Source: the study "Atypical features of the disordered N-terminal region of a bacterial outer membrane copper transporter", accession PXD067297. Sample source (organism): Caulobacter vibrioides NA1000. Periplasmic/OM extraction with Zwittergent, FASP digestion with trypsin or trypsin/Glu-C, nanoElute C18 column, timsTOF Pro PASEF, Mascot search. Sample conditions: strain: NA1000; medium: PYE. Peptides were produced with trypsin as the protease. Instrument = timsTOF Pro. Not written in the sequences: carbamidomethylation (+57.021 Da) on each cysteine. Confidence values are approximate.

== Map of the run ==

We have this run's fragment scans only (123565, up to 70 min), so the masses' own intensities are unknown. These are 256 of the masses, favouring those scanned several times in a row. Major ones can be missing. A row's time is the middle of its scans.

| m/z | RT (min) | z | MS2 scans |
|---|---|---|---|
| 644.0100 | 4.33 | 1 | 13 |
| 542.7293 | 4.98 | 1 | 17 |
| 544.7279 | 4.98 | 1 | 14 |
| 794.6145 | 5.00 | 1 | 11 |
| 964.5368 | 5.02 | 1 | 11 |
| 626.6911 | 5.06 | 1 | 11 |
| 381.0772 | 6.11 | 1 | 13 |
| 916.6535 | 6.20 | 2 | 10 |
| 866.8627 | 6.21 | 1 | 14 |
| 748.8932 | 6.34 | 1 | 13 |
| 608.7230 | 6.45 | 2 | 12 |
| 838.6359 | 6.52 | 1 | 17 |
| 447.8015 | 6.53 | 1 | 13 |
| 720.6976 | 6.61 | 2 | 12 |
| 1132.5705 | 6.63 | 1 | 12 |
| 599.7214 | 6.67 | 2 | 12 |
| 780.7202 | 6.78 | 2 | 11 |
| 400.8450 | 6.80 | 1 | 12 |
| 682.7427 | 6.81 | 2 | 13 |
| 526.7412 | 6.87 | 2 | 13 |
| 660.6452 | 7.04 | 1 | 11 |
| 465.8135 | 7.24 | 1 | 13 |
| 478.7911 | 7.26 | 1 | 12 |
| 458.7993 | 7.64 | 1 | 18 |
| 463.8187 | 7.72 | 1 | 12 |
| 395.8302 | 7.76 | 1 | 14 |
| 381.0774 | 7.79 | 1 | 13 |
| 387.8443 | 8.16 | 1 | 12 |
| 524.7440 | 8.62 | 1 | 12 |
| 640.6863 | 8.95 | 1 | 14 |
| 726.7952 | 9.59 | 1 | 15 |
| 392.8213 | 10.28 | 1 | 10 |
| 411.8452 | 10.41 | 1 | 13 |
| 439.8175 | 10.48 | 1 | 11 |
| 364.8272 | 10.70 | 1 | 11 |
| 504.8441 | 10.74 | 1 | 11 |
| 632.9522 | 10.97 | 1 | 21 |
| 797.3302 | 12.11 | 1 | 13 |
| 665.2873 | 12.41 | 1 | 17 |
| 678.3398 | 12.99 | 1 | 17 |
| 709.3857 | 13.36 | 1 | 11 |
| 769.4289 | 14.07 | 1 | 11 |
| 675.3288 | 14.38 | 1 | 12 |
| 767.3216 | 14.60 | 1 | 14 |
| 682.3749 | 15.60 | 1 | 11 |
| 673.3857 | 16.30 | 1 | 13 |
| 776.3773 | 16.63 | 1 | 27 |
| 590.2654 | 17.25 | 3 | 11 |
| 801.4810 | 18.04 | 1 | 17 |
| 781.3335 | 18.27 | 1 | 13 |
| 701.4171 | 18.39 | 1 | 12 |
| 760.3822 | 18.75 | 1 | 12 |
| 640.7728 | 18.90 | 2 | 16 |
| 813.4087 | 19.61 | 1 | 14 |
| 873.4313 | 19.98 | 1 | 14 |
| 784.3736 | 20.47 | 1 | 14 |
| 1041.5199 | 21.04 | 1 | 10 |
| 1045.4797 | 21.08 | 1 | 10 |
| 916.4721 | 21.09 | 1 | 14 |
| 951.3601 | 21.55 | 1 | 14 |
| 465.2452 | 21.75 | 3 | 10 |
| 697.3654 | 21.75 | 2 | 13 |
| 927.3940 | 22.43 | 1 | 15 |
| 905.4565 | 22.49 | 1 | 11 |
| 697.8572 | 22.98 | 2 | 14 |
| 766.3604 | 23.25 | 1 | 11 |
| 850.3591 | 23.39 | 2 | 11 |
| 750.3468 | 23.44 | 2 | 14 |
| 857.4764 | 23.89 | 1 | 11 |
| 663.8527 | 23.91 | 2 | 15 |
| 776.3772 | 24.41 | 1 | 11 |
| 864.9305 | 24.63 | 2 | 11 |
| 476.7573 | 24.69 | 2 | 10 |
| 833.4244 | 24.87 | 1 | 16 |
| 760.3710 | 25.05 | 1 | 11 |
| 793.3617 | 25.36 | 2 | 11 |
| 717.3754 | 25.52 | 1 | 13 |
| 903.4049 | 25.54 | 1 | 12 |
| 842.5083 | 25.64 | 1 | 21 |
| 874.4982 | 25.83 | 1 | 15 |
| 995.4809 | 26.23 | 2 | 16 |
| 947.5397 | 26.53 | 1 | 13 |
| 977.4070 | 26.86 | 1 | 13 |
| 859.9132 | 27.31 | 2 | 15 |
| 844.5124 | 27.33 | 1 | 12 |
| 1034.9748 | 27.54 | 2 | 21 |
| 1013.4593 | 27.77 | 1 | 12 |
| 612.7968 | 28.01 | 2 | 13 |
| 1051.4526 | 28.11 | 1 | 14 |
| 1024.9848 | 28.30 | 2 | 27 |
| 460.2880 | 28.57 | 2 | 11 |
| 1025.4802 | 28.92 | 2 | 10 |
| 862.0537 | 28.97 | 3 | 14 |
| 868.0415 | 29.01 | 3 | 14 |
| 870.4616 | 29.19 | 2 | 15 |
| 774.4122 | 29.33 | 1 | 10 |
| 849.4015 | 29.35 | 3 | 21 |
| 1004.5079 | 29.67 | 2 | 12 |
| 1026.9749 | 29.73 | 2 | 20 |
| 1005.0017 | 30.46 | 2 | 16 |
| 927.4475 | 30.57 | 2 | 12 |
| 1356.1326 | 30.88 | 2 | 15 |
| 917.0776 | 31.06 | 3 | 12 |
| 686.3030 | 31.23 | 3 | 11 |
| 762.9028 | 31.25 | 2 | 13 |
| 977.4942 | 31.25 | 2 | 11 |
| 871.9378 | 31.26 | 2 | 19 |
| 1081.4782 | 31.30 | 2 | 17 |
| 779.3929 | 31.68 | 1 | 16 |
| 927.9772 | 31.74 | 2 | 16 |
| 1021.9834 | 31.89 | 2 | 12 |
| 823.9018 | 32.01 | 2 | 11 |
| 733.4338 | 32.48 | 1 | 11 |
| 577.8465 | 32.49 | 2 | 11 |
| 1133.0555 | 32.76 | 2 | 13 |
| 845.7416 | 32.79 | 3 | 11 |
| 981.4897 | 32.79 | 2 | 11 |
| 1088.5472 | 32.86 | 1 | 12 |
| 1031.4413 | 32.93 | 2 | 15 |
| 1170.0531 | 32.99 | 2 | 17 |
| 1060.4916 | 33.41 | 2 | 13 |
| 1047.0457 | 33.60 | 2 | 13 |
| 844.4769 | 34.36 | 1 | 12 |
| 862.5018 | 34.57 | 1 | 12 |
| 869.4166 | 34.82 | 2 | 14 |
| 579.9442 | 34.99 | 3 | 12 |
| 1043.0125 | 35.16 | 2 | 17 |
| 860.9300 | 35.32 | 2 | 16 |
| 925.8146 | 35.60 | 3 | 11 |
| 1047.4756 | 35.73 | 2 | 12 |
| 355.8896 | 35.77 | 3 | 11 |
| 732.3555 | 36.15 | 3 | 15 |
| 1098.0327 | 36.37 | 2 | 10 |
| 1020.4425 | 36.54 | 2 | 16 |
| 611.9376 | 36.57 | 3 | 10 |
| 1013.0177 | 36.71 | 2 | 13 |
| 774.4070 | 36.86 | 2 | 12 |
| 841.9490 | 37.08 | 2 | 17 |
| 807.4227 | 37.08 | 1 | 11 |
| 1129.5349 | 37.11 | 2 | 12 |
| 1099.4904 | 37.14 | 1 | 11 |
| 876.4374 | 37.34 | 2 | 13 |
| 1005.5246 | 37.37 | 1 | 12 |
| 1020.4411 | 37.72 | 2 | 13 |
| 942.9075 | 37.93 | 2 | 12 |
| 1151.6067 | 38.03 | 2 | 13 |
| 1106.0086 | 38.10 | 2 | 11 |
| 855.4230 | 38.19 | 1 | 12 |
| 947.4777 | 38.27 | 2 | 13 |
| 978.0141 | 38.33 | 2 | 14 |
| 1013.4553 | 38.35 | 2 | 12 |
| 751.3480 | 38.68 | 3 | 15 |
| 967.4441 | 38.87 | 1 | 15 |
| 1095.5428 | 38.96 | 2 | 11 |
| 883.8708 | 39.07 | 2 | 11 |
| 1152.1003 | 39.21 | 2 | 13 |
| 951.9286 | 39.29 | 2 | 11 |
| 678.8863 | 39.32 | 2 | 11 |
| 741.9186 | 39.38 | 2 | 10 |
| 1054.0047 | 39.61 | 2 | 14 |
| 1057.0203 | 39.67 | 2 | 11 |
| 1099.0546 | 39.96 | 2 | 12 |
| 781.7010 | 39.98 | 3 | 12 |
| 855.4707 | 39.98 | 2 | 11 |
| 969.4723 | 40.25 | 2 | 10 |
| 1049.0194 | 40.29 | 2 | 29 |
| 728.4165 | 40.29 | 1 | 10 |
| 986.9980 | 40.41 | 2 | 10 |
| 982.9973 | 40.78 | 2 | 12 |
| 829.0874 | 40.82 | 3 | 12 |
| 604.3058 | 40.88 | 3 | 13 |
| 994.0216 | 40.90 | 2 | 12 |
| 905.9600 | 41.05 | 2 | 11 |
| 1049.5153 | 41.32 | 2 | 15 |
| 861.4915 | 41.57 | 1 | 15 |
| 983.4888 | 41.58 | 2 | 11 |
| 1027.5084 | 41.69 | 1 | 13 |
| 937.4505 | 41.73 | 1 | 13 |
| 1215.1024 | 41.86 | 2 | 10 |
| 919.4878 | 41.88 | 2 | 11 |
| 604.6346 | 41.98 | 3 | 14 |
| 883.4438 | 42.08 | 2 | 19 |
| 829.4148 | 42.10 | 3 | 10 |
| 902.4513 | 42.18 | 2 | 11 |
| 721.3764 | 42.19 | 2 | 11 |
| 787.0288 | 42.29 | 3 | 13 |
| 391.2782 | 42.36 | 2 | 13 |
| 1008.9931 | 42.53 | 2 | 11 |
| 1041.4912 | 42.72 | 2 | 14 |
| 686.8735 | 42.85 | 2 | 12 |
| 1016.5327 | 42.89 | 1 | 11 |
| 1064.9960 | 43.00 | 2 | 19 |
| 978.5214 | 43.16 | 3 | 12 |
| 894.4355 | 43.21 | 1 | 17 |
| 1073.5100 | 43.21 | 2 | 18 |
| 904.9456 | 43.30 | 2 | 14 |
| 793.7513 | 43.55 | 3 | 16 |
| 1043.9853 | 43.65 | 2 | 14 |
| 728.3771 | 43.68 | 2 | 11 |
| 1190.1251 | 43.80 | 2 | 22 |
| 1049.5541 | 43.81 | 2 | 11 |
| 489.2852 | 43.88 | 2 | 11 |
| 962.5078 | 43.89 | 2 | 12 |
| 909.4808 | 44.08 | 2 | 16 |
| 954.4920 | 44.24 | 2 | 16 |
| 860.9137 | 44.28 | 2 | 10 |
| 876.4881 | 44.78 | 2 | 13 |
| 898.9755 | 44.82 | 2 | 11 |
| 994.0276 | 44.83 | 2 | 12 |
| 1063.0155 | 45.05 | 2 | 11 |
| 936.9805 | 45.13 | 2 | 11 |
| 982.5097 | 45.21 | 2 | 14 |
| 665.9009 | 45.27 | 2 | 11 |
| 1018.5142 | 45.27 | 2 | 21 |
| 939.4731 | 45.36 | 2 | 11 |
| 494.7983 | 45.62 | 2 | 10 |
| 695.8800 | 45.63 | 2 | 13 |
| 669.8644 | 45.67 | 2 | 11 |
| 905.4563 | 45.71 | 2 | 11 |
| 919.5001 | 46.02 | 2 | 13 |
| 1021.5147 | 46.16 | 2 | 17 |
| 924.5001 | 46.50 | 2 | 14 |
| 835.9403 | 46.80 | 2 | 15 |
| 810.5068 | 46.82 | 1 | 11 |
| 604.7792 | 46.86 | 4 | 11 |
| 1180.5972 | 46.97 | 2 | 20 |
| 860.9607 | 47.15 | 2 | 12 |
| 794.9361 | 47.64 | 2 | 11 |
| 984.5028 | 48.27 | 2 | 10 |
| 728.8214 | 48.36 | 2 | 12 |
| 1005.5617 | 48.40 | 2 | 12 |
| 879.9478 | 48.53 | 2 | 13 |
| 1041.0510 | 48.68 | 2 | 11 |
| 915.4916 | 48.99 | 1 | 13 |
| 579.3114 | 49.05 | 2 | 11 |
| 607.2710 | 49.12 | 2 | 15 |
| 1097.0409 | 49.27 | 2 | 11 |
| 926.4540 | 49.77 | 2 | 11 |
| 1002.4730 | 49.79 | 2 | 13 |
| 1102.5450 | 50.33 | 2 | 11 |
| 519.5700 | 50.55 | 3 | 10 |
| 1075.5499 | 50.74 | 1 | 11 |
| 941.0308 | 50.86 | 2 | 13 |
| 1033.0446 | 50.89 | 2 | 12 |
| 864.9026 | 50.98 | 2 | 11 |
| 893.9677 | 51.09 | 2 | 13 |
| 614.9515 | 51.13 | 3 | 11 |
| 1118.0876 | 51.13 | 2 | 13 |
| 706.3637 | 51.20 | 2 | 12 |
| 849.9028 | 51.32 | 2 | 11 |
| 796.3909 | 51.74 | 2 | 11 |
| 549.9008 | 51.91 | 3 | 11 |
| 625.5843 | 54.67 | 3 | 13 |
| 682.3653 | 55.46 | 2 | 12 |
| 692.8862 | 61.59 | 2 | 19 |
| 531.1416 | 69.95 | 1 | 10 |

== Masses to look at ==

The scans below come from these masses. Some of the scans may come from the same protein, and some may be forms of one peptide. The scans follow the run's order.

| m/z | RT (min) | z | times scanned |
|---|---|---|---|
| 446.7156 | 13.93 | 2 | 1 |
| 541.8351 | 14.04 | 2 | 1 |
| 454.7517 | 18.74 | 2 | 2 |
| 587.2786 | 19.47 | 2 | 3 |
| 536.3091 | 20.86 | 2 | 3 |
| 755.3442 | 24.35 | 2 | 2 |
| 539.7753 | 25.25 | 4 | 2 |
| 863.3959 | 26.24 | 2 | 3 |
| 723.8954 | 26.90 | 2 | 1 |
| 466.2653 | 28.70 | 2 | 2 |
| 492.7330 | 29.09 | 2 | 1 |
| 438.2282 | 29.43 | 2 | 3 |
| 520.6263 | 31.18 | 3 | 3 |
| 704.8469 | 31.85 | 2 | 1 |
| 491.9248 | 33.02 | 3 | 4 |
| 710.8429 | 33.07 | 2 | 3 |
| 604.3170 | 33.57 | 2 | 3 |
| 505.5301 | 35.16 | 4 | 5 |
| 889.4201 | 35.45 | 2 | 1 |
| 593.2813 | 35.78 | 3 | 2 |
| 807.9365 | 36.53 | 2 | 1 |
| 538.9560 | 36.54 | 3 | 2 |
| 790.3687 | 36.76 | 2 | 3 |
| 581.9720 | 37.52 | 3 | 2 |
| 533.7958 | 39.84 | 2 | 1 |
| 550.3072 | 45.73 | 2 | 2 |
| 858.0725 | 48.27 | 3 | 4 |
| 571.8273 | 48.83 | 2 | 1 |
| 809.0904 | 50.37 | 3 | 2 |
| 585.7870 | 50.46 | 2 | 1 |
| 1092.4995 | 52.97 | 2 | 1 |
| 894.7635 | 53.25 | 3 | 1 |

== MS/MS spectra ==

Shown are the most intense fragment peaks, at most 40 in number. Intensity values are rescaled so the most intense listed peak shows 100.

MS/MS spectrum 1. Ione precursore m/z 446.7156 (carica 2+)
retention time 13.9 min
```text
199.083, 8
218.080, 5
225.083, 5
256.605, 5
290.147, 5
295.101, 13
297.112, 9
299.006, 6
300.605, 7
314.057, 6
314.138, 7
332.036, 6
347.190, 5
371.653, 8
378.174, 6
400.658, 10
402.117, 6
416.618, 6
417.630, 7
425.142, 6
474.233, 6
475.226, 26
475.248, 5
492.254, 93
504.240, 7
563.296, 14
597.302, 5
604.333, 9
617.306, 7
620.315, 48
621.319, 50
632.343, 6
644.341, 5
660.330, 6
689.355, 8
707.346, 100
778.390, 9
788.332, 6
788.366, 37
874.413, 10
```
Annotation: y7 = 707.35; y4 = 492.25; y6 = 620.32; y4-NH3 = 475.23; y5 = 563.30; y8 = 778.39; y3-NH3 = 378.17
Peptide: NASGAPGYR
Estimated confidence: 99%
Protein: Membrane alanine aminopeptidase (CCNA_01202, A0A0H3C5Y0)

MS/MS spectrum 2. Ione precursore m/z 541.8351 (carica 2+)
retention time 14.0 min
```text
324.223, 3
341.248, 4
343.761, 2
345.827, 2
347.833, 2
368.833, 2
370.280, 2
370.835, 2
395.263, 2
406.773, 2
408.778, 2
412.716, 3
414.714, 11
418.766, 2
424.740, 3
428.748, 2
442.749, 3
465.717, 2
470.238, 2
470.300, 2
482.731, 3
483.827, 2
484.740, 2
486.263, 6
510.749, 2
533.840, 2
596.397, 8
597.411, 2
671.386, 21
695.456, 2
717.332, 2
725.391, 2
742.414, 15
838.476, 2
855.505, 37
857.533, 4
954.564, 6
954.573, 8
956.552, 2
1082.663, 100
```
Annotation: p = 1082.66; y8 = 855.51; y6 = 671.39; y7 = 742.41; y9 = 954.57; y4 = 486.26; b3 = 341.25; b3-NH3 = 324.22; b4-NH3 = 395.26; b6 = 597.41; y7-NH3 = 725.39; y8-NH3 = 838.48
Peptide: KVLAGKPVDR
Estimated confidence: 99%
Protein: Protein NO VEIN C-terminal domain-containing protein (CCNA_01081, A0A0H3C6F8)

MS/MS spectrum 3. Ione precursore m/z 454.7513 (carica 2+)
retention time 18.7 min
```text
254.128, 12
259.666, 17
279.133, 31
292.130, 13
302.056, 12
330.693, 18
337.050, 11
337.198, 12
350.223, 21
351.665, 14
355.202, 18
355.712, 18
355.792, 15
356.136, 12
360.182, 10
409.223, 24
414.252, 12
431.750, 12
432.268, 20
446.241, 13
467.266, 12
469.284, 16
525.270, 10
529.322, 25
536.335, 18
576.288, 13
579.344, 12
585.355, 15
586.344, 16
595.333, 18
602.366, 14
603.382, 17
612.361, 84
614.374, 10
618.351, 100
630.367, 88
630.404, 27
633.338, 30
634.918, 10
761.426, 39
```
Annotation: b5 = 630.37; b5-H2O = 612.36; y6 = 761.43; y2 = 279.13; y5 = 633.34; b4 = 529.32; b3 = 432.27; p-NH3++ = 446.24; b3-H2O = 414.25
Peptide: FKRPTPY
Estimated confidence: 95%
Protein: Membrane alanine aminopeptidase (CCNA_01202, A0A0H3C5Y0)

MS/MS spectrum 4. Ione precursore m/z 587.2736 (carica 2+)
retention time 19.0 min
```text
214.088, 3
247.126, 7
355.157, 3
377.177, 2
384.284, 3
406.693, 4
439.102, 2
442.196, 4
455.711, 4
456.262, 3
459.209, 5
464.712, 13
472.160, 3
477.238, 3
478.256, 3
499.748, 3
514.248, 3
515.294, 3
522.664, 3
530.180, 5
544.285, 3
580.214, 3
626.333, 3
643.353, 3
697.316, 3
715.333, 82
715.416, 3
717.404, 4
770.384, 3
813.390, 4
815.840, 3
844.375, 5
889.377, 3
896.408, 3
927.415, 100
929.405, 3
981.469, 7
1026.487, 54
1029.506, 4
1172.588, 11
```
Annotation: b9 = 927.42; b7 = 715.33; b10 = 1026.49; y2 = 247.13; y4 = 459.21; b8++ = 406.69; b7-H2O = 697.32; b4 = 456.26
Peptide: ARLDSGDPDVE
Estimated confidence: 98%
Protein: Membrane alanine aminopeptidase (CCNA_01202, A0A0H3C5Y0)

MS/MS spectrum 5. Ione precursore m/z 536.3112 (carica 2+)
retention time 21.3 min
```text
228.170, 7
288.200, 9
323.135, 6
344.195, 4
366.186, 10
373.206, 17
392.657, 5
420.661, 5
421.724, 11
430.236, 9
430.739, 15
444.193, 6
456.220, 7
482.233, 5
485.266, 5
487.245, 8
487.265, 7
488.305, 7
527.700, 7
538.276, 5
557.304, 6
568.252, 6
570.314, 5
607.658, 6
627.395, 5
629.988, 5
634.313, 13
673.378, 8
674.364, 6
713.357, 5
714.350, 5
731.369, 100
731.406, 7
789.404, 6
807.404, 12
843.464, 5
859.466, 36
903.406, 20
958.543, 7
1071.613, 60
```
Annotation: y6 = 731.37; p = 1071.61; y7 = 859.47; y3 = 373.21; y5 = 634.31; y7-NH3++ = 421.72; y6++ = 366.19; y7++ = 430.24; y4 = 487.25; int VK = 228.17; int KPFN = 487.27; int PFNP = 456.22; y8 = 958.54; y6-H2O = 713.36; y6-NH3 = 714.35
Peptide: IVKPFNPEK
Estimated confidence: 99%
Protein: Chemotaxis receiver domain protein cheYI (cheYI, A0A0H3C4N9)

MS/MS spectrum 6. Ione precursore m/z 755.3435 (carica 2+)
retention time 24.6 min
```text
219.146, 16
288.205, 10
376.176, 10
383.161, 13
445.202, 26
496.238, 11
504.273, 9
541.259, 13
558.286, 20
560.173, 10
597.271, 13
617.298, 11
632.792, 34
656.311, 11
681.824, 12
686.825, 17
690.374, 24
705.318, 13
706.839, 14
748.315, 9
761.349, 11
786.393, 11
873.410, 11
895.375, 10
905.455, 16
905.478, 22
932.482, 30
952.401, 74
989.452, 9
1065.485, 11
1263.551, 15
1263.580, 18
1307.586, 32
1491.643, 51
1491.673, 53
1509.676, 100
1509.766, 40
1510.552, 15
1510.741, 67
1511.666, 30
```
Annotation: p = 1509.68; y8 = 952.40; y11 = 1307.59; b4 = 445.20; b5 = 558.29; b5-NH3 = 541.26; y10++ = 597.27; y9 = 1065.49; b7-NH3 = 761.35; y7 = 895.38
Peptide: TTNQLGYDYYGSK
Estimated confidence: 99%
Protein: TonB-dependent receptor (CCNA_00170, A0A0H3C649)

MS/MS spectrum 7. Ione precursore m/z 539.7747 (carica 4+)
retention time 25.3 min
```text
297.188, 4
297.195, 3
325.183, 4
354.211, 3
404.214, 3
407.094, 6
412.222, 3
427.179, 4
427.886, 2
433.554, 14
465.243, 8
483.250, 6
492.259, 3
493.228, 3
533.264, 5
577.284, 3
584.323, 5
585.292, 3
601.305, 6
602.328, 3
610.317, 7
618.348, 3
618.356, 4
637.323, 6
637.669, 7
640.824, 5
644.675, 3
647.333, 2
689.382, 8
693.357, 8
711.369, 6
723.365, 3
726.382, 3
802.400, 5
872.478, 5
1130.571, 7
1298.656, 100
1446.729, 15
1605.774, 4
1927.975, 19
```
Annotation: y12 = 1298.66; y19 = 1927.98; y12+++ = 433.55; b8-H2O = 693.36; y10 = 1130.57; b7 = 610.32; b8 = 711.37; y11++ = 601.31; y8 = 872.48; y12-H2O++ = 640.82; y15++ = 802.40; int PAEE = 427.18; y9-H2O++ = 492.26; y4 = 404.21; y13++ = 723.37; y6 = 647.33
Peptide: VEPGGLGTFPAEEPKKDDAAK
Estimated confidence: 99%
Protein: Membrane alanine aminopeptidase (CCNA_01202, A0A0H3C5Y0)

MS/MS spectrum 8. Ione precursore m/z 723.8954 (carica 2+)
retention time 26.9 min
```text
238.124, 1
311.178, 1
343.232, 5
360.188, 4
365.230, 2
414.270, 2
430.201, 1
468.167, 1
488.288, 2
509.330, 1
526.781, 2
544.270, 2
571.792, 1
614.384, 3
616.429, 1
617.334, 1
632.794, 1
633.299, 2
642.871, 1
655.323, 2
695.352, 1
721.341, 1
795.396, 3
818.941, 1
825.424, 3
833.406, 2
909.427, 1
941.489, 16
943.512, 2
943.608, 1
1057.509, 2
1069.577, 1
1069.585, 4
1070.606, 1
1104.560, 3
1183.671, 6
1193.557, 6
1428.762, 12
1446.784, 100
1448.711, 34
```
Annotation: p = 1446.78; y9 = 941.49; y3 = 343.23; y10 = 1069.59; b3-H2O = 360.19; b10 = 1104.56; y6 = 614.38; b7 = 833.41; y4 = 414.27; b4-H2O = 488.29; y10-NH3++ = 526.78; b10-NH3++ = 544.27
Peptide: YTIKPDDISAPVK
Estimated confidence: 85%
Protein: TonB-dependent receptor (CCNA_02910, A0A0H3CBS1)

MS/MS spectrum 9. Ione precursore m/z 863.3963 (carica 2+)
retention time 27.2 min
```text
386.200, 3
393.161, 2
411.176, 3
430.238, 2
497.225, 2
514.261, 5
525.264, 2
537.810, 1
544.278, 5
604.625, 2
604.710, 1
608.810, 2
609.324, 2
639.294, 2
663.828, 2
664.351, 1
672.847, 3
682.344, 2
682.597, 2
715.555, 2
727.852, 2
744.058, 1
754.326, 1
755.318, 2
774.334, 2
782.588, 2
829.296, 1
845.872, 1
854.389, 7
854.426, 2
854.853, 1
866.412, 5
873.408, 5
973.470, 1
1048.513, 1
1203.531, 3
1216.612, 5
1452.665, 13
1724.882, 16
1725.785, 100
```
Annotation: p = 1725.79; y13 = 1452.67; p-H2O++ = 854.39; y8 = 873.41; y5 = 544.28; b3 = 411.18; b5 = 639.29; y7 = 774.33; y4 = 430.24; b3-H2O = 393.16; b6 = 754.33
Peptide: WSHLDDVVDDNPASR
Estimated confidence: 99%
Protein: TonB-dependent receptor (CCNA_02910, A0A0H3CBS1)

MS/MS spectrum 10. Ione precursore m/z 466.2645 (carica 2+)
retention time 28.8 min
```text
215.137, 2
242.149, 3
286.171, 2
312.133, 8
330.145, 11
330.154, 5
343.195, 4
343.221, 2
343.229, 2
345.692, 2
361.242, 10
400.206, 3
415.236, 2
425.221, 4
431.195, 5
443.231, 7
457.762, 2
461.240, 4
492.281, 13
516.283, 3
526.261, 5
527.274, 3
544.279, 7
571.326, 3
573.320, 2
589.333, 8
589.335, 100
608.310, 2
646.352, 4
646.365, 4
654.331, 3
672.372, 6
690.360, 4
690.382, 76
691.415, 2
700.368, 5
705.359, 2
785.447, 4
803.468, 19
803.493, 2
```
Annotation: y5 = 589.34; y6 = 690.38; y7 = 803.47; y4 = 492.28; int TPM = 330.15; y3 = 361.24; int ITPM = 443.23; y6-H2O = 672.37; int TPMT = 431.20; b4 = 343.20; y7-H2O = 785.45; y5-H2O = 571.33; b3 = 242.15; b7-H2O = 654.33; y3-H2O = 343.23; int IT = 215.14; y6++ = 345.69
Peptide: GAITPMTLK
Estimated confidence: 99%
Protein: Membrane alanine aminopeptidase (CCNA_01202, A0A0H3C5Y0)

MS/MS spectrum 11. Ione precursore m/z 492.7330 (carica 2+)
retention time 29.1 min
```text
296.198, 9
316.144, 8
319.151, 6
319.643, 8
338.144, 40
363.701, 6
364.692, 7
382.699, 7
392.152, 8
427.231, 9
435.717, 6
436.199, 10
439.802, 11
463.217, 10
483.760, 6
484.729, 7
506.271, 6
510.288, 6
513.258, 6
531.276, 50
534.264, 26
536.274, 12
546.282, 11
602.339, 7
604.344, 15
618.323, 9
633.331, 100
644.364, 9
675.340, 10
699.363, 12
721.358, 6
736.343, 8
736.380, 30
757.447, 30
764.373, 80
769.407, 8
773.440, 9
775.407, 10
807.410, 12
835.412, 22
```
Annotation: b6 = 633.33; b7 = 764.37; b3 = 338.14; a7 = 736.38; b5 = 534.26; b8 = 835.41; a8 = 807.41; int PVV = 296.20; a5 = 506.27
Peptide: AEHPVVMAM
Estimated confidence: 98%
Protein: Membrane alanine aminopeptidase (CCNA_01202, A0A0H3C5Y0)

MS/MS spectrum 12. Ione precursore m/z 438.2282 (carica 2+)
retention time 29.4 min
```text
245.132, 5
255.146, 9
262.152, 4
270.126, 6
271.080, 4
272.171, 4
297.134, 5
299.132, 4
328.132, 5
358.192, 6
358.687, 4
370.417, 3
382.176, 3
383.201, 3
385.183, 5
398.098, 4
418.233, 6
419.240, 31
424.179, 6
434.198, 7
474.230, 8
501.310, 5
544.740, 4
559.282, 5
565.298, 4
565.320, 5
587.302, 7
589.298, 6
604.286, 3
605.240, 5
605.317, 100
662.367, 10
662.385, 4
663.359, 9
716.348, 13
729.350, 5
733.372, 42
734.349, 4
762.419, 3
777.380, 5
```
Annotation: y4 = 605.32; y5 = 733.37; y3 = 419.24; y5-NH3 = 716.35; y2-NH3 = 255.15; y2 = 272.17; b5 = 604.29
Peptide: AAQWFPR
Estimated confidence: 98%
Protein: Membrane alanine aminopeptidase (CCNA_01202, A0A0H3C5Y0)

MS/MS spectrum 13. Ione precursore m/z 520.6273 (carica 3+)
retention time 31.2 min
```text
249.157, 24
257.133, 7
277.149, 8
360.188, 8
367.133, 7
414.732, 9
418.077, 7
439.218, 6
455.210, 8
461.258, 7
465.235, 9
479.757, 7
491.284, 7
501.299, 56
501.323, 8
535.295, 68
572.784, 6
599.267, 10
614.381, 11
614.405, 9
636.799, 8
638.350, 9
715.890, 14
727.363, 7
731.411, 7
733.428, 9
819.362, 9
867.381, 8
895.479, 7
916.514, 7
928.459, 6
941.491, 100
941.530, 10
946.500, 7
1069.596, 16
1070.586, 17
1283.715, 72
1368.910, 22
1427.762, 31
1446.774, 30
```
Against scan 8, the neutral mass is about 113.08 Da heavier. Shared peaks include scan 8's y6, y9 and y10.
Annotation: y9 = 941.49; y12 = 1283.72; y10++ = 535.30; y5 = 501.30; y13 = 1446.77; a2 = 249.16; y10 = 1069.60; y6 = 614.38; int PDDISA = 599.27; b8-NH3++ = 465.24; b3-H2O = 360.19; b4 = 491.28
Peptide: LYTIKPDDISAPVK
Estimated confidence: 90%
Protein: TonB-dependent receptor (CCNA_02910, A0A0H3CBS1)

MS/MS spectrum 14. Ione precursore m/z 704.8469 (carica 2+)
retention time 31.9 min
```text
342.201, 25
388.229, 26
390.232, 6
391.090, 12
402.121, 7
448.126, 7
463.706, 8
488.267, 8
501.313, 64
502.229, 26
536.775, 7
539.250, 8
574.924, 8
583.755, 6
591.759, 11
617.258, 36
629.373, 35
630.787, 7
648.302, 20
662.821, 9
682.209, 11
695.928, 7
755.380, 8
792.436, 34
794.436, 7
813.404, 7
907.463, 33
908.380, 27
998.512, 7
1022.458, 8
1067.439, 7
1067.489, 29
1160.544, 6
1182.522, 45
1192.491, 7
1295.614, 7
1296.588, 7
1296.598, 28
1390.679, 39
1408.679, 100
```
Annotation: p = 1408.68; y5 = 501.31; y10 = 1182.52; b5 = 617.26; y6 = 629.37; y7 = 792.44; y8 = 907.46; y9 = 1067.49; b7 = 908.38; y4 = 388.23; b4 = 502.23; b3 = 342.20; y11++ = 648.30; int DCD = 391.09; y10++ = 591.76; y11 = 1295.61; b10-NH3 = 1160.54
Peptide: LLDCDYQLGVGR
Estimated confidence: 99%
Protein: Uncharacterized protein (CCNA_03789, A0A0H3CG11)

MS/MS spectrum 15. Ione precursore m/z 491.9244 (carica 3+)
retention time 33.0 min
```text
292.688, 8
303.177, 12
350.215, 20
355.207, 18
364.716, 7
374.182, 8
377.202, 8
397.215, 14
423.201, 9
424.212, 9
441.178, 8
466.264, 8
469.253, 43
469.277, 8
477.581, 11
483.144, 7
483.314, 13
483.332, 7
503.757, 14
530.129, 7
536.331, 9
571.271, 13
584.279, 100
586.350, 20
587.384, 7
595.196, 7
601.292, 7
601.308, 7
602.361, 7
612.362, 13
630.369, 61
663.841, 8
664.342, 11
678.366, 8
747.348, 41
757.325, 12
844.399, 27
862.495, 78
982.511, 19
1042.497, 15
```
Annotation: y4 = 584.28; b5 = 630.37; y3 = 469.25; y5 = 747.35; y6 = 844.40; b6-H2O++ = 355.21; y8 = 1042.50; b5-H2O = 612.36; y10++ M+1 = 664.34; y5++ = 374.18; y10++ = 663.84
Peptide: FKRPTPYDFFR
Estimated confidence: 99%
Protein: Membrane alanine aminopeptidase (CCNA_01202, A0A0H3C5Y0)

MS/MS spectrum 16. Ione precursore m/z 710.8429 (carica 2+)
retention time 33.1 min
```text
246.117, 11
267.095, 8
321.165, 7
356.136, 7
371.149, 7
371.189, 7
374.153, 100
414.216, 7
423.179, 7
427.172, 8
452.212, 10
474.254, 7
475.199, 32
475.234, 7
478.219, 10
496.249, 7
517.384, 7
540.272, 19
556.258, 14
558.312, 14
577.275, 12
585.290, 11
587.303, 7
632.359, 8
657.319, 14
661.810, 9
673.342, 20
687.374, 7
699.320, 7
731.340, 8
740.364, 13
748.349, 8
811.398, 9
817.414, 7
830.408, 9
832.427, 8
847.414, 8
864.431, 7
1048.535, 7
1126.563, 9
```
Annotation: y3 = 374.15; y4 = 475.20; y6 = 673.34; y5-H2O = 556.26; b6 = 585.29; b11-H2O = 1126.56; b8 = 847.41; b7 = 748.35; b4-H2O = 371.15
Peptide: TASEPVYVVTPEE
Estimated confidence: 90%
Protein: Membrane alanine aminopeptidase (CCNA_01202, A0A0H3C5Y0)

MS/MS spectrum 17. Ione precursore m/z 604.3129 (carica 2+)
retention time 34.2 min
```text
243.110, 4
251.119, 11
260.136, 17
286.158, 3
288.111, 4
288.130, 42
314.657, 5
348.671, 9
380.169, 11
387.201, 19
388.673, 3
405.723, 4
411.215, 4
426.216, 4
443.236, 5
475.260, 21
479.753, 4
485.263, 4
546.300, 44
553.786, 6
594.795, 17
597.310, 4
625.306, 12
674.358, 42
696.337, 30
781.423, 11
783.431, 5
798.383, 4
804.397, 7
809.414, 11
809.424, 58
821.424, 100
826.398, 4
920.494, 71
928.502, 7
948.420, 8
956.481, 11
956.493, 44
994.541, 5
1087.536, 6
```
Annotation: y7 = 821.42; y8 = 920.49; y5 = 546.30; b2 = 288.13; y6 = 674.36; y4 = 475.26; b3 = 387.20; a2 = 260.14; y7-NH3 = 804.40; y9++ = 553.79; y7++ = 411.22
Peptide: TWVFQASNVR
Estimated confidence: 99%
Protein: Membrane alanine aminopeptidase (CCNA_01202, A0A0H3C5Y0)

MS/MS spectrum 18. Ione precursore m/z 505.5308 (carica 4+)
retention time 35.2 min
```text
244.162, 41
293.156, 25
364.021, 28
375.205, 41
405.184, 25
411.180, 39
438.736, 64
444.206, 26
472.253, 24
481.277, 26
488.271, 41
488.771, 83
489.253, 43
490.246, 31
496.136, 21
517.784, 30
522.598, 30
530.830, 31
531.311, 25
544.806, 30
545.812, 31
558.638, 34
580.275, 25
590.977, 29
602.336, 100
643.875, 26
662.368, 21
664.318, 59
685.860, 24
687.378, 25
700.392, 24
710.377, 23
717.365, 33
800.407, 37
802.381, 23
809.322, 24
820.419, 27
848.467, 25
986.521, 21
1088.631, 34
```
Annotation: y5 = 602.34; b8++ = 438.74; y4 = 489.25; y2 = 244.16; y3 = 375.21; b9++ = 488.27; y7-H2O = 800.41; b10 = 1088.63; y6 = 717.37; b10++ = 544.81; int TDIN = 444.21; y5-NH3++ = 293.16; b13-H2O++ = 700.39
Peptide: VLSAHRPDVIITDINMPK
Estimated confidence: 90%
Protein: Chemotaxis receiver domain protein cheYI (cheYI, A0A0H3C4N9)

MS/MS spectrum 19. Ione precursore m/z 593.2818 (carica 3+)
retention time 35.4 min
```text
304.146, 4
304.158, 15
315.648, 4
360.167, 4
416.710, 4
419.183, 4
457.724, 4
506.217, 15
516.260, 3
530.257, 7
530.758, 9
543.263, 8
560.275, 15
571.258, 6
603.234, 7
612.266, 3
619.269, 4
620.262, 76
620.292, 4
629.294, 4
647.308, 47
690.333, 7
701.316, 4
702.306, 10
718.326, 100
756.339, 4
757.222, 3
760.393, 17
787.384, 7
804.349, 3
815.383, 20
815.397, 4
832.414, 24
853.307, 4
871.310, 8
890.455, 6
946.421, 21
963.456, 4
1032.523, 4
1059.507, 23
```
Annotation: b6 = 718.33; y5 = 620.26; y7 = 832.41; b9 = 1059.51; b8 = 946.42; b7 = 815.38; y4 = 506.22; y2 = 304.16; y6-NH3 = 702.31; y9++ = 530.76; a5 = 543.26; a7 = 787.38; a6 = 690.33; b9++ = 530.26; y5-NH3 = 603.23; b5 = 571.26; y8 = 963.46; y7++ = 416.71; y6++ = 360.17; y3 = 419.18
Peptide: VGHNYFPMIVNSDER
Estimated confidence: 99%
Protein: Membrane alanine aminopeptidase (CCNA_01202, A0A0H3C5Y0)

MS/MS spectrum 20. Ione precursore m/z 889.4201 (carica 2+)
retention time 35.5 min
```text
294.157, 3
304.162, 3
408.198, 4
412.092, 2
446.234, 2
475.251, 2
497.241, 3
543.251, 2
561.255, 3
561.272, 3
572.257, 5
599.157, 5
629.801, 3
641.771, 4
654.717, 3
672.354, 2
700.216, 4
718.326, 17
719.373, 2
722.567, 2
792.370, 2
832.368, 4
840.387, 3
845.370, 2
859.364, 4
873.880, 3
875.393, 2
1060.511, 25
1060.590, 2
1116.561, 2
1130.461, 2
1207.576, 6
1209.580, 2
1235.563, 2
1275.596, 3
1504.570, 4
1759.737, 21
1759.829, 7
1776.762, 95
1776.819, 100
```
Annotation: y9 = 1060.51; b6 = 718.33; y10 = 1207.58; b4 = 408.20; b3 = 294.16; y2 = 304.16
Peptide: VGHNYFPMIVNSDER
Estimated confidence: 80%
Protein: Membrane alanine aminopeptidase (CCNA_01202, A0A0H3C5Y0), if the peptide is right

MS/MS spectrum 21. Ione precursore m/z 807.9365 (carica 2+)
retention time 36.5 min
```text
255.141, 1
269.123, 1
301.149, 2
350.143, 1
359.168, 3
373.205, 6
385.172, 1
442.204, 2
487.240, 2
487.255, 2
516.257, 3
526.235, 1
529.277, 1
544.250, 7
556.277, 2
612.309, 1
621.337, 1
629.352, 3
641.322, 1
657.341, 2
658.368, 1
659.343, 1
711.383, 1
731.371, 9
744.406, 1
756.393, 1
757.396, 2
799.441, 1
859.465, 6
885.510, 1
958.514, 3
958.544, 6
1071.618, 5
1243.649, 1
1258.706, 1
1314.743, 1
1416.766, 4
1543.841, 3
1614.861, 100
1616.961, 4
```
Relative to scan 5, this peptide measures about 543.25 Da heavier. Shared peaks include that scan's y3, y4, y6, y7 and y8.
Annotation: p = 1614.86; y6 = 731.37; b6 = 544.25; y3 = 373.21; y7 = 859.47; y8 = 958.54; y9 = 1071.62; y14 = 1543.84; int PFN = 359.17; a6 = 516.26; y10++ = 629.35; y4 = 487.26; b4 = 301.15; b7 = 657.34; y11 = 1314.74; b6-H2O = 526.24; b8 = 756.39
Peptide: AGATGWIVKPFNPEK
Estimated confidence: 99%
Protein: Chemotaxis receiver domain protein cheYI (cheYI, A0A0H3C4N9)

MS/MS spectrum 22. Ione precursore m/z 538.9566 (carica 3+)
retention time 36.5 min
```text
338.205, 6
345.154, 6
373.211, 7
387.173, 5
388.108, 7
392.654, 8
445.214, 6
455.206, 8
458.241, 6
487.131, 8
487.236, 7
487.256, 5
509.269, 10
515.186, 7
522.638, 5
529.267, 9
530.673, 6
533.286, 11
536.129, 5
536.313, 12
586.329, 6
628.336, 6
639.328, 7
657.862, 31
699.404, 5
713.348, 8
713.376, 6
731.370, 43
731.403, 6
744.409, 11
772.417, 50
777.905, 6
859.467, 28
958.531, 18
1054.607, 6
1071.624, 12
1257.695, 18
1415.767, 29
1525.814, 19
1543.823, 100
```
The same neutral mass as scan 21, at another charge and at about the same time. Recurring here: that scan's y3, y4, y6, y7, y8, y9 and y14.
Annotation: y14 = 1543.82; y14++ = 772.42; y6 = 731.37; y11++ = 657.86; y12 = 1415.77; y7 = 859.47; y14-H2O = 1525.81; y10 = 1257.70; y8 = 958.53; y9 = 1071.62; y9++ = 536.31; p-NH3+++ = 533.29; b7-H2O = 639.33; y3 = 373.21; int TGW = 345.15; int TGWI = 458.24; y4 = 487.26
Peptide: AGATGWIVKPFNPEK
Estimated confidence: 99%
Protein: Chemotaxis receiver domain protein cheYI (cheYI, A0A0H3C4N9)

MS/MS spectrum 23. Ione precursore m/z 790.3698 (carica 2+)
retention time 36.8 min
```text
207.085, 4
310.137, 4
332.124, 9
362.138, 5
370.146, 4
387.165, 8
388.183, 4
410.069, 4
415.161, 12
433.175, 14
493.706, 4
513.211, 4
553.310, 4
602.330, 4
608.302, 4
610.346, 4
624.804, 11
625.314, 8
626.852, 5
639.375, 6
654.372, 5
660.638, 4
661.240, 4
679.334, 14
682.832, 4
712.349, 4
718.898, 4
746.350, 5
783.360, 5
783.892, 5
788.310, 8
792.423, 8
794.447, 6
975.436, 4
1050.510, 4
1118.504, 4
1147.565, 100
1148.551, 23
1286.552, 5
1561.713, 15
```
Annotation: y10 = 1147.57; y6 = 679.33; b4 = 433.18; b4-H2O = 415.16; y11++ = 624.80; b3 = 332.12; b7 = 788.31; y7 = 792.42; b12 = 1286.55; int EMT = 362.14; y9 = 1050.51; y5 = 608.30
Peptide: AEMTPEELAAQDFK
Estimated confidence: 99%
Protein: Membrane alanine aminopeptidase (CCNA_01202, A0A0H3C5Y0)

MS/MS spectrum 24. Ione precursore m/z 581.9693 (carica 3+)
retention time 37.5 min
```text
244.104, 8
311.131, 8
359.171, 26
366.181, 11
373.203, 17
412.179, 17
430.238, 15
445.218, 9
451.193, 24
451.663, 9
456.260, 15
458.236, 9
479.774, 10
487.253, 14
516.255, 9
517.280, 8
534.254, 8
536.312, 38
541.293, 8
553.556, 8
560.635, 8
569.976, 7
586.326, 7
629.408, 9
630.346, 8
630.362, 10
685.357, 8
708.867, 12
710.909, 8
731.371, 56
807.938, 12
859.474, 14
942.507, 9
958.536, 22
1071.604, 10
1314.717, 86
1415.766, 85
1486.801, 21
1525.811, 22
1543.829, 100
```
Against scan 21, the neutral mass is about 129.03 Da heavier. The peaks in common include scan 21's y3, y4, y6, y7, y8, y9, y11 and y14.
Annotation: y14 = 1543.83; y11 = 1314.72; y12 = 1415.77; y6 = 731.37; y9++ = 536.31; int PFN = 359.17; y8 = 958.54; y14-H2O = 1525.81; y13 = 1486.80; b5-H2O = 412.18; y3 = 373.20; y7++ = 430.24; int GWIV = 456.26; y4 = 487.25; y7 = 859.47; y15++ = 807.94; y8++ = 479.77; y9 = 1071.60; b4-H2O = 311.13
Peptide: EAGATGWIVKPFNPEK
Estimated confidence: 99%
Protein: Chemotaxis receiver domain protein cheYI (cheYI, A0A0H3C4N9)

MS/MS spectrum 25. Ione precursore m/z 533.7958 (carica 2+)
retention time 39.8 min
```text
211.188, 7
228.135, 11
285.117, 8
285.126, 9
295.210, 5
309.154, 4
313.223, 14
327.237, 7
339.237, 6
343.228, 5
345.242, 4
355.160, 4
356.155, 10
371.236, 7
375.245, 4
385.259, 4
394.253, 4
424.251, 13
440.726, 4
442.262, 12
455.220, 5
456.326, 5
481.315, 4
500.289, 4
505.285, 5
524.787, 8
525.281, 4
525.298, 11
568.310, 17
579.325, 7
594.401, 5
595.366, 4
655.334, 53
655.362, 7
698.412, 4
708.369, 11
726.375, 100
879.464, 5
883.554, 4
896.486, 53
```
Annotation: y7 = 726.38; y6 = 655.33; y9 = 896.49; y5 = 568.31; y7-H2O = 708.37; b3 = 228.14; y3 = 356.16; p-H2O++ = 524.79; y2 = 285.12; y10++ = 505.29; y4 = 455.22; p-NH3++ = 525.28
Peptide: GLGIASIVAHE
Estimated confidence: 99%
Protein: Protein NO VEIN C-terminal domain-containing protein (CCNA_01081, A0A0H3C6F8)

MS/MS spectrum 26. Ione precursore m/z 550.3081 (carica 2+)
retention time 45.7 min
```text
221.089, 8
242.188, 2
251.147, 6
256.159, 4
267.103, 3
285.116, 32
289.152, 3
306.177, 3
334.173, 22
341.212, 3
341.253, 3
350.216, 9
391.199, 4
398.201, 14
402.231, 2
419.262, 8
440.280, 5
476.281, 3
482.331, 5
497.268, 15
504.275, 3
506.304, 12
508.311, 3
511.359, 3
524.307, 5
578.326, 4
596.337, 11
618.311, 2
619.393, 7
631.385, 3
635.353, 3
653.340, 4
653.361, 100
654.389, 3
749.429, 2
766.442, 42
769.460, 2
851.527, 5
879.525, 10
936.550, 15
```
Annotation: y6 = 653.36; y7 = 766.44; y2 = 285.12; b3 = 334.17; y9 = 936.55; y4 = 497.27; y3 = 398.20; y5 = 596.34; y8 = 879.53; int VIH = 350.22; b2 = 221.09; int IH = 251.15; y5-H2O = 578.33; y2-H2O = 267.10; b5 = 504.28; a3 = 306.18; y6-H2O = 635.35; a5 = 476.28
Peptide: YGLIGVVIHE
Estimated confidence: 99%
Protein: Membrane alanine aminopeptidase (CCNA_01202, A0A0H3C5Y0)

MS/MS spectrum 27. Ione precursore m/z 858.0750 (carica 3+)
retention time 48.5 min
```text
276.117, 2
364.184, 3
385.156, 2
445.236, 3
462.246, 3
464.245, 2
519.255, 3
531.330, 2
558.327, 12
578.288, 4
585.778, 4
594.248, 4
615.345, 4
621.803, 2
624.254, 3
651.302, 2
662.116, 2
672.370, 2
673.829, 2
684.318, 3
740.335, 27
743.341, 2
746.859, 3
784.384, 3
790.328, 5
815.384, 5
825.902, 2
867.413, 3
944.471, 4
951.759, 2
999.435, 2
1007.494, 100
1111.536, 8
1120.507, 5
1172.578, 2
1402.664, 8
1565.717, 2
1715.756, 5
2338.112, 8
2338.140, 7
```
Annotation: y9 = 1007.49; y6 = 740.34; b5 = 558.33; b15 = 1402.66; y23 = 2338.11; y16 = 1715.76; b6 = 615.35; y10++ = 585.78; b10 = 944.47; y4 = 462.25; b4 = 445.24; y20-NH3++ = 999.44; b7 = 672.37; b16 = 1565.72
Peptide: AYPILGGNASP(ox)SNSGYPAVYDVMGR
Estimated confidence: 85%
Protein: TonB-dependent receptor (CCNA_02910, A0A0H3CBS1)

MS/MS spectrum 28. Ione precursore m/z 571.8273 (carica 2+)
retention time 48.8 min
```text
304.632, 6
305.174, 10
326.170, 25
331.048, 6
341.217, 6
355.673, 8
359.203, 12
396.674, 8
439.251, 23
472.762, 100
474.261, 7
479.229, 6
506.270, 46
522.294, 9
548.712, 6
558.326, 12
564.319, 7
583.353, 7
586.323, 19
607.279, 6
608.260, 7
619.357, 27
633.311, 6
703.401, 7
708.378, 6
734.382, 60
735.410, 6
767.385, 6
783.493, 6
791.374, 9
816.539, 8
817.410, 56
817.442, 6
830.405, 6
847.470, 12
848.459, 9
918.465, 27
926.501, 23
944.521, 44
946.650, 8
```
Annotation: y8++ = 472.76; y6 = 734.38; y4 = 506.27; y8 = 944.52; y5 = 619.36; int PLD = 326.17; int PLDL = 439.25; y8-H2O = 926.50; int PLDLF = 586.32; y3 = 359.20; y7 = 847.47; y9++ = 522.29
Peptide: VVPLDLFPSR
Estimated confidence: 99%
Protein: TonB-dependent receptor (CCNA_00170, A0A0H3C649)

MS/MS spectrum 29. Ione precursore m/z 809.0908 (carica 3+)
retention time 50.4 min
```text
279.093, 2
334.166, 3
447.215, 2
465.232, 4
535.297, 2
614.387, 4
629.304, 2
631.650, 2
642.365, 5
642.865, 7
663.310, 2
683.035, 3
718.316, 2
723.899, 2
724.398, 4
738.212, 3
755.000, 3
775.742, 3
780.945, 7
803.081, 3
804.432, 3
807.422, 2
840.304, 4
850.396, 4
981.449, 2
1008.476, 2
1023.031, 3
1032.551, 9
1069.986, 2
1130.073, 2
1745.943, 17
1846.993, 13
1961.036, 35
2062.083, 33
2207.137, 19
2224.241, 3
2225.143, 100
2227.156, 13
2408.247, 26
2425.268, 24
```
Annotation: y19 = 2225.14; y17 = 1961.04; y18 = 2062.08; p = 2425.27; y19-H2O = 2207.14; y15 = 1745.94; y16 = 1846.99; y12++ M+1 = 642.87; y12++ = 642.37; b4 = 465.23; y6 = 614.39; p-H2O+++ = 803.08; y18-NH3++ = 1023.03; y10++ = 535.30; y13++ = 723.90
Peptide: SLYTNTWLYTIKPDDISAPVK
Estimated confidence: 90%
Protein: TonB-dependent receptor (CCNA_02910, A0A0H3CBS1)

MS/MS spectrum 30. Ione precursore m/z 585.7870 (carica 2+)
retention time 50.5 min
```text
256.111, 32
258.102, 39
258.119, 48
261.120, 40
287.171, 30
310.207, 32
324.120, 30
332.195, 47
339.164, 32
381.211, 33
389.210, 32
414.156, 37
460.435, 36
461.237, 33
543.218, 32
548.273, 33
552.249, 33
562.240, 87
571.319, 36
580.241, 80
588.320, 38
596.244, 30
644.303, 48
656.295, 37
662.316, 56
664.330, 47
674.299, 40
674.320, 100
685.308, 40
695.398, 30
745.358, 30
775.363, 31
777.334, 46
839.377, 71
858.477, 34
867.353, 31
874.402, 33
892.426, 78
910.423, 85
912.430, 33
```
Annotation: b9 = 910.42; b9-H2O = 892.43; y8 = 839.38; b7 = 662.32; b7-H2O = 644.30; b3 = 332.20
Peptide: AFLGSGEFTLE
Estimated confidence: 70%
Protein: Membrane alanine aminopeptidase (CCNA_01202, A0A0H3C5Y0), if the peptide is right

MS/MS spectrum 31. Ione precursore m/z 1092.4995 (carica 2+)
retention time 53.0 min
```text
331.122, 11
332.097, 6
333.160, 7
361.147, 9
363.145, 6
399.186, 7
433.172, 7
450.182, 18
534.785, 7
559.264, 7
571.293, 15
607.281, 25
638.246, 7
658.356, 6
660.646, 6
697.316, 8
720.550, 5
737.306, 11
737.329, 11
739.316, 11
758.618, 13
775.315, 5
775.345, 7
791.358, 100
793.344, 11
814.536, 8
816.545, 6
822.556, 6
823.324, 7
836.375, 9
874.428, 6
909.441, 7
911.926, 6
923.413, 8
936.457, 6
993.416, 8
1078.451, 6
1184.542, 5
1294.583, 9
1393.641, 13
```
Annotation: y7 = 791.36; y4 = 450.18; int PLMTQ = 571.29; b12 = 1393.64; b6 = 737.31; y3-H2O = 331.12; b7 = 836.38; b11 = 1294.58; b8 = 923.41
Peptide: DIVDYMVSQDQVPLMTQSD
Estimated confidence: 90%
Protein: Membrane alanine aminopeptidase (CCNA_01202, A0A0H3C5Y0)

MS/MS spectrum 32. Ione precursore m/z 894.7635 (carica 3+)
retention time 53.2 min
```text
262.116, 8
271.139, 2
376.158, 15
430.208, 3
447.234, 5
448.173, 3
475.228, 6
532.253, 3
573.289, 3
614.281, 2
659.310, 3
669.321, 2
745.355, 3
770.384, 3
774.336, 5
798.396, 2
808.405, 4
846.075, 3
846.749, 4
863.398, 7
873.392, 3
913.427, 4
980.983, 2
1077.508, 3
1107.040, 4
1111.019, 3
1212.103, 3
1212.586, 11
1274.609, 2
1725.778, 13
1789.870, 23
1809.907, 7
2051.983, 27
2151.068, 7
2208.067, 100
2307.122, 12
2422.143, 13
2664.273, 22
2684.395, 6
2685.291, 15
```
Annotation: y20 = 2208.07; y18 = 2051.98; b3 = 376.16; y15 = 1725.78; y21 = 2307.12; b2 = 262.12; y15++ = 863.40; y19 = 2151.07; b16 = 1809.91; b4 = 475.23; a4 = 447.23; y7 = 774.34; b5 = 532.25; y6 = 659.31; y8 = 873.39; b7 = 745.36; int NVG = 271.14; b6-NH3 = 614.28; b14++ = 798.40
Peptide: FNNVGVNLVWSHLDDVVDDNPASR
Estimated confidence: 90%
Protein: TonB-dependent receptor (CCNA_02910, A0A0H3CBS1)

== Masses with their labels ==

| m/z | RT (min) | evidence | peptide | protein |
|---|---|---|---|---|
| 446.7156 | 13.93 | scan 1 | NASGAPGYR | Membrane alanine aminopeptidase (A0A0H3C5Y0) |
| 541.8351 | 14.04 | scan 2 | KVLAGKPVDR | Protein NO VEIN C-terminal domain-containing protein (A0A0H3C6F8) |
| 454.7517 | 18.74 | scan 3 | FKRPTPY | Membrane alanine aminopeptidase (A0A0H3C5Y0) |
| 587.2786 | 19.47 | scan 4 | ARLDSGDPDVE | Membrane alanine aminopeptidase (A0A0H3C5Y0) |
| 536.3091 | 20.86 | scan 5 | IVKPFNPEK | cheYI |
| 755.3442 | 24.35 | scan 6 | TTNQLGYDYYGSK | TonB-dependent receptor (A0A0H3C649) |
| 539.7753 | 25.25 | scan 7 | VEPGGLGTFPAEEPKKDDAAK | Membrane alanine aminopeptidase (A0A0H3C5Y0) |
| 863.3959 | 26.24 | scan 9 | WSHLDDVVDDNPASR | TonB-dependent receptor (A0A0H3CBS1) |
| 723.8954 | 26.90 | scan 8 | YTIKPDDISAPVK | TonB-dependent receptor (A0A0H3CBS1) |
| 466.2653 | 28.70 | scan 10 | GAITPMTLK | Membrane alanine aminopeptidase (A0A0H3C5Y0) |
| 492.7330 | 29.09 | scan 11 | AEHPVVMAM | Membrane alanine aminopeptidase (A0A0H3C5Y0) |
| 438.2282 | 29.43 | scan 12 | AAQWFPR | Membrane alanine aminopeptidase (A0A0H3C5Y0) |
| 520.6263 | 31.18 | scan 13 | LYTIKPDDISAPVK | TonB-dependent receptor (A0A0H3CBS1) |
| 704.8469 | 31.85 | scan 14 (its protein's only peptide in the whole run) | LLDCDYQLGVGR | Uncharacterized protein (A0A0H3CG11) (rests on one peptide) |
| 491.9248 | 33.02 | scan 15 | FKRPTPYDFFR | Membrane alanine aminopeptidase (A0A0H3C5Y0) |
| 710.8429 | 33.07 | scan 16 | TASEPVYVVTPEE | Membrane alanine aminopeptidase (A0A0H3C5Y0) |
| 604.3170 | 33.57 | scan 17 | TWVFQASNVR | Membrane alanine aminopeptidase (A0A0H3C5Y0) |
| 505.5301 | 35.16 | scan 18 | VLSAHRPDVIITDINMPK | cheYI |
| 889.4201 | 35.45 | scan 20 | VGHNYFPMIVNSDER (uncertain) | Membrane alanine aminopeptidase (A0A0H3C5Y0), if the peptide is right |
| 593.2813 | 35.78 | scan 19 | VGHNYFPMIVNSDER | Membrane alanine aminopeptidase (A0A0H3C5Y0) |
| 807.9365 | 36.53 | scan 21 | AGATGWIVKPFNPEK | cheYI |
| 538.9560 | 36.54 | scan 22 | AGATGWIVKPFNPEK | cheYI |
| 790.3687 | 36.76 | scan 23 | AEMTPEELAAQDFK | Membrane alanine aminopeptidase (A0A0H3C5Y0) |
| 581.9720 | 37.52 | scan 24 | EAGATGWIVKPFNPEK | cheYI |
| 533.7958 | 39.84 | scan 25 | GLGIASIVAHE | Protein NO VEIN C-terminal domain-containing protein (A0A0H3C6F8) |
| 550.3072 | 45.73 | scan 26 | YGLIGVVIHE | Membrane alanine aminopeptidase (A0A0H3C5Y0) |
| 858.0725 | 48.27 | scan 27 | AYPILGGNASP(ox)SNSGYPAVYDVMGR | TonB-dependent receptor (A0A0H3CBS1) |
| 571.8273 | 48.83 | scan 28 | VVPLDLFPSR | TonB-dependent receptor (A0A0H3C649) |
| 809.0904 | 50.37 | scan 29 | SLYTNTWLYTIKPDDISAPVK | TonB-dependent receptor (A0A0H3CBS1) |
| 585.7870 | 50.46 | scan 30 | AFLGSGEFTLE (uncertain) | Membrane alanine aminopeptidase (A0A0H3C5Y0), if the peptide is right |
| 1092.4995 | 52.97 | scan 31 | DIVDYMVSQDQVPLMTQSD | Membrane alanine aminopeptidase (A0A0H3C5Y0) |
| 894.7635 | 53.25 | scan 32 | FNNVGVNLVWSHLDDVVDDNPASR | TonB-dependent receptor (A0A0H3CBS1) |

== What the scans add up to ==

- Scans 1, 3, 4, 7, 10, 11, 12, 15, 16, 17, 19, 23, 26 and 31: 14 peptides of Membrane alanine aminopeptidase (CCNA_01202, A0A0H3C5Y0). These scans cover residues 57-65, 223-229, 295-307, 321-330, 354-362, 439-463, 497-515, 558-568, 602-612, 669-682, 761-769 and 787-807 of its 807 residues. Scans 20 and 30 may belong here too.
- Scans 2 and 25: 2 peptides of Protein NO VEIN C-terminal domain-containing protein (CCNA_01081, A0A0H3C6F8). These scans cover residues 28-37 and 156-166 of its 259 residues.
- Scans 5, 18, 21, 22 and 24: 4 peptides of Chemotaxis receiver domain protein cheYI (cheYI, A0A0H3C4N9). These scans cover residues 41-58 and 96-111 of its 121 residues.
- Scans 6 and 28: 2 peptides of TonB-dependent receptor (CCNA_00170, A0A0H3C649). These scans cover residues 141-150 and 199-211 of its 888 residues.
- Scans 8, 9, 13, 27, 29 and 32: 6 peptides of TonB-dependent receptor (CCNA_02910, A0A0H3CBS1). These scans cover residues 835-855, 885-908 and 945-969 of its 979 residues.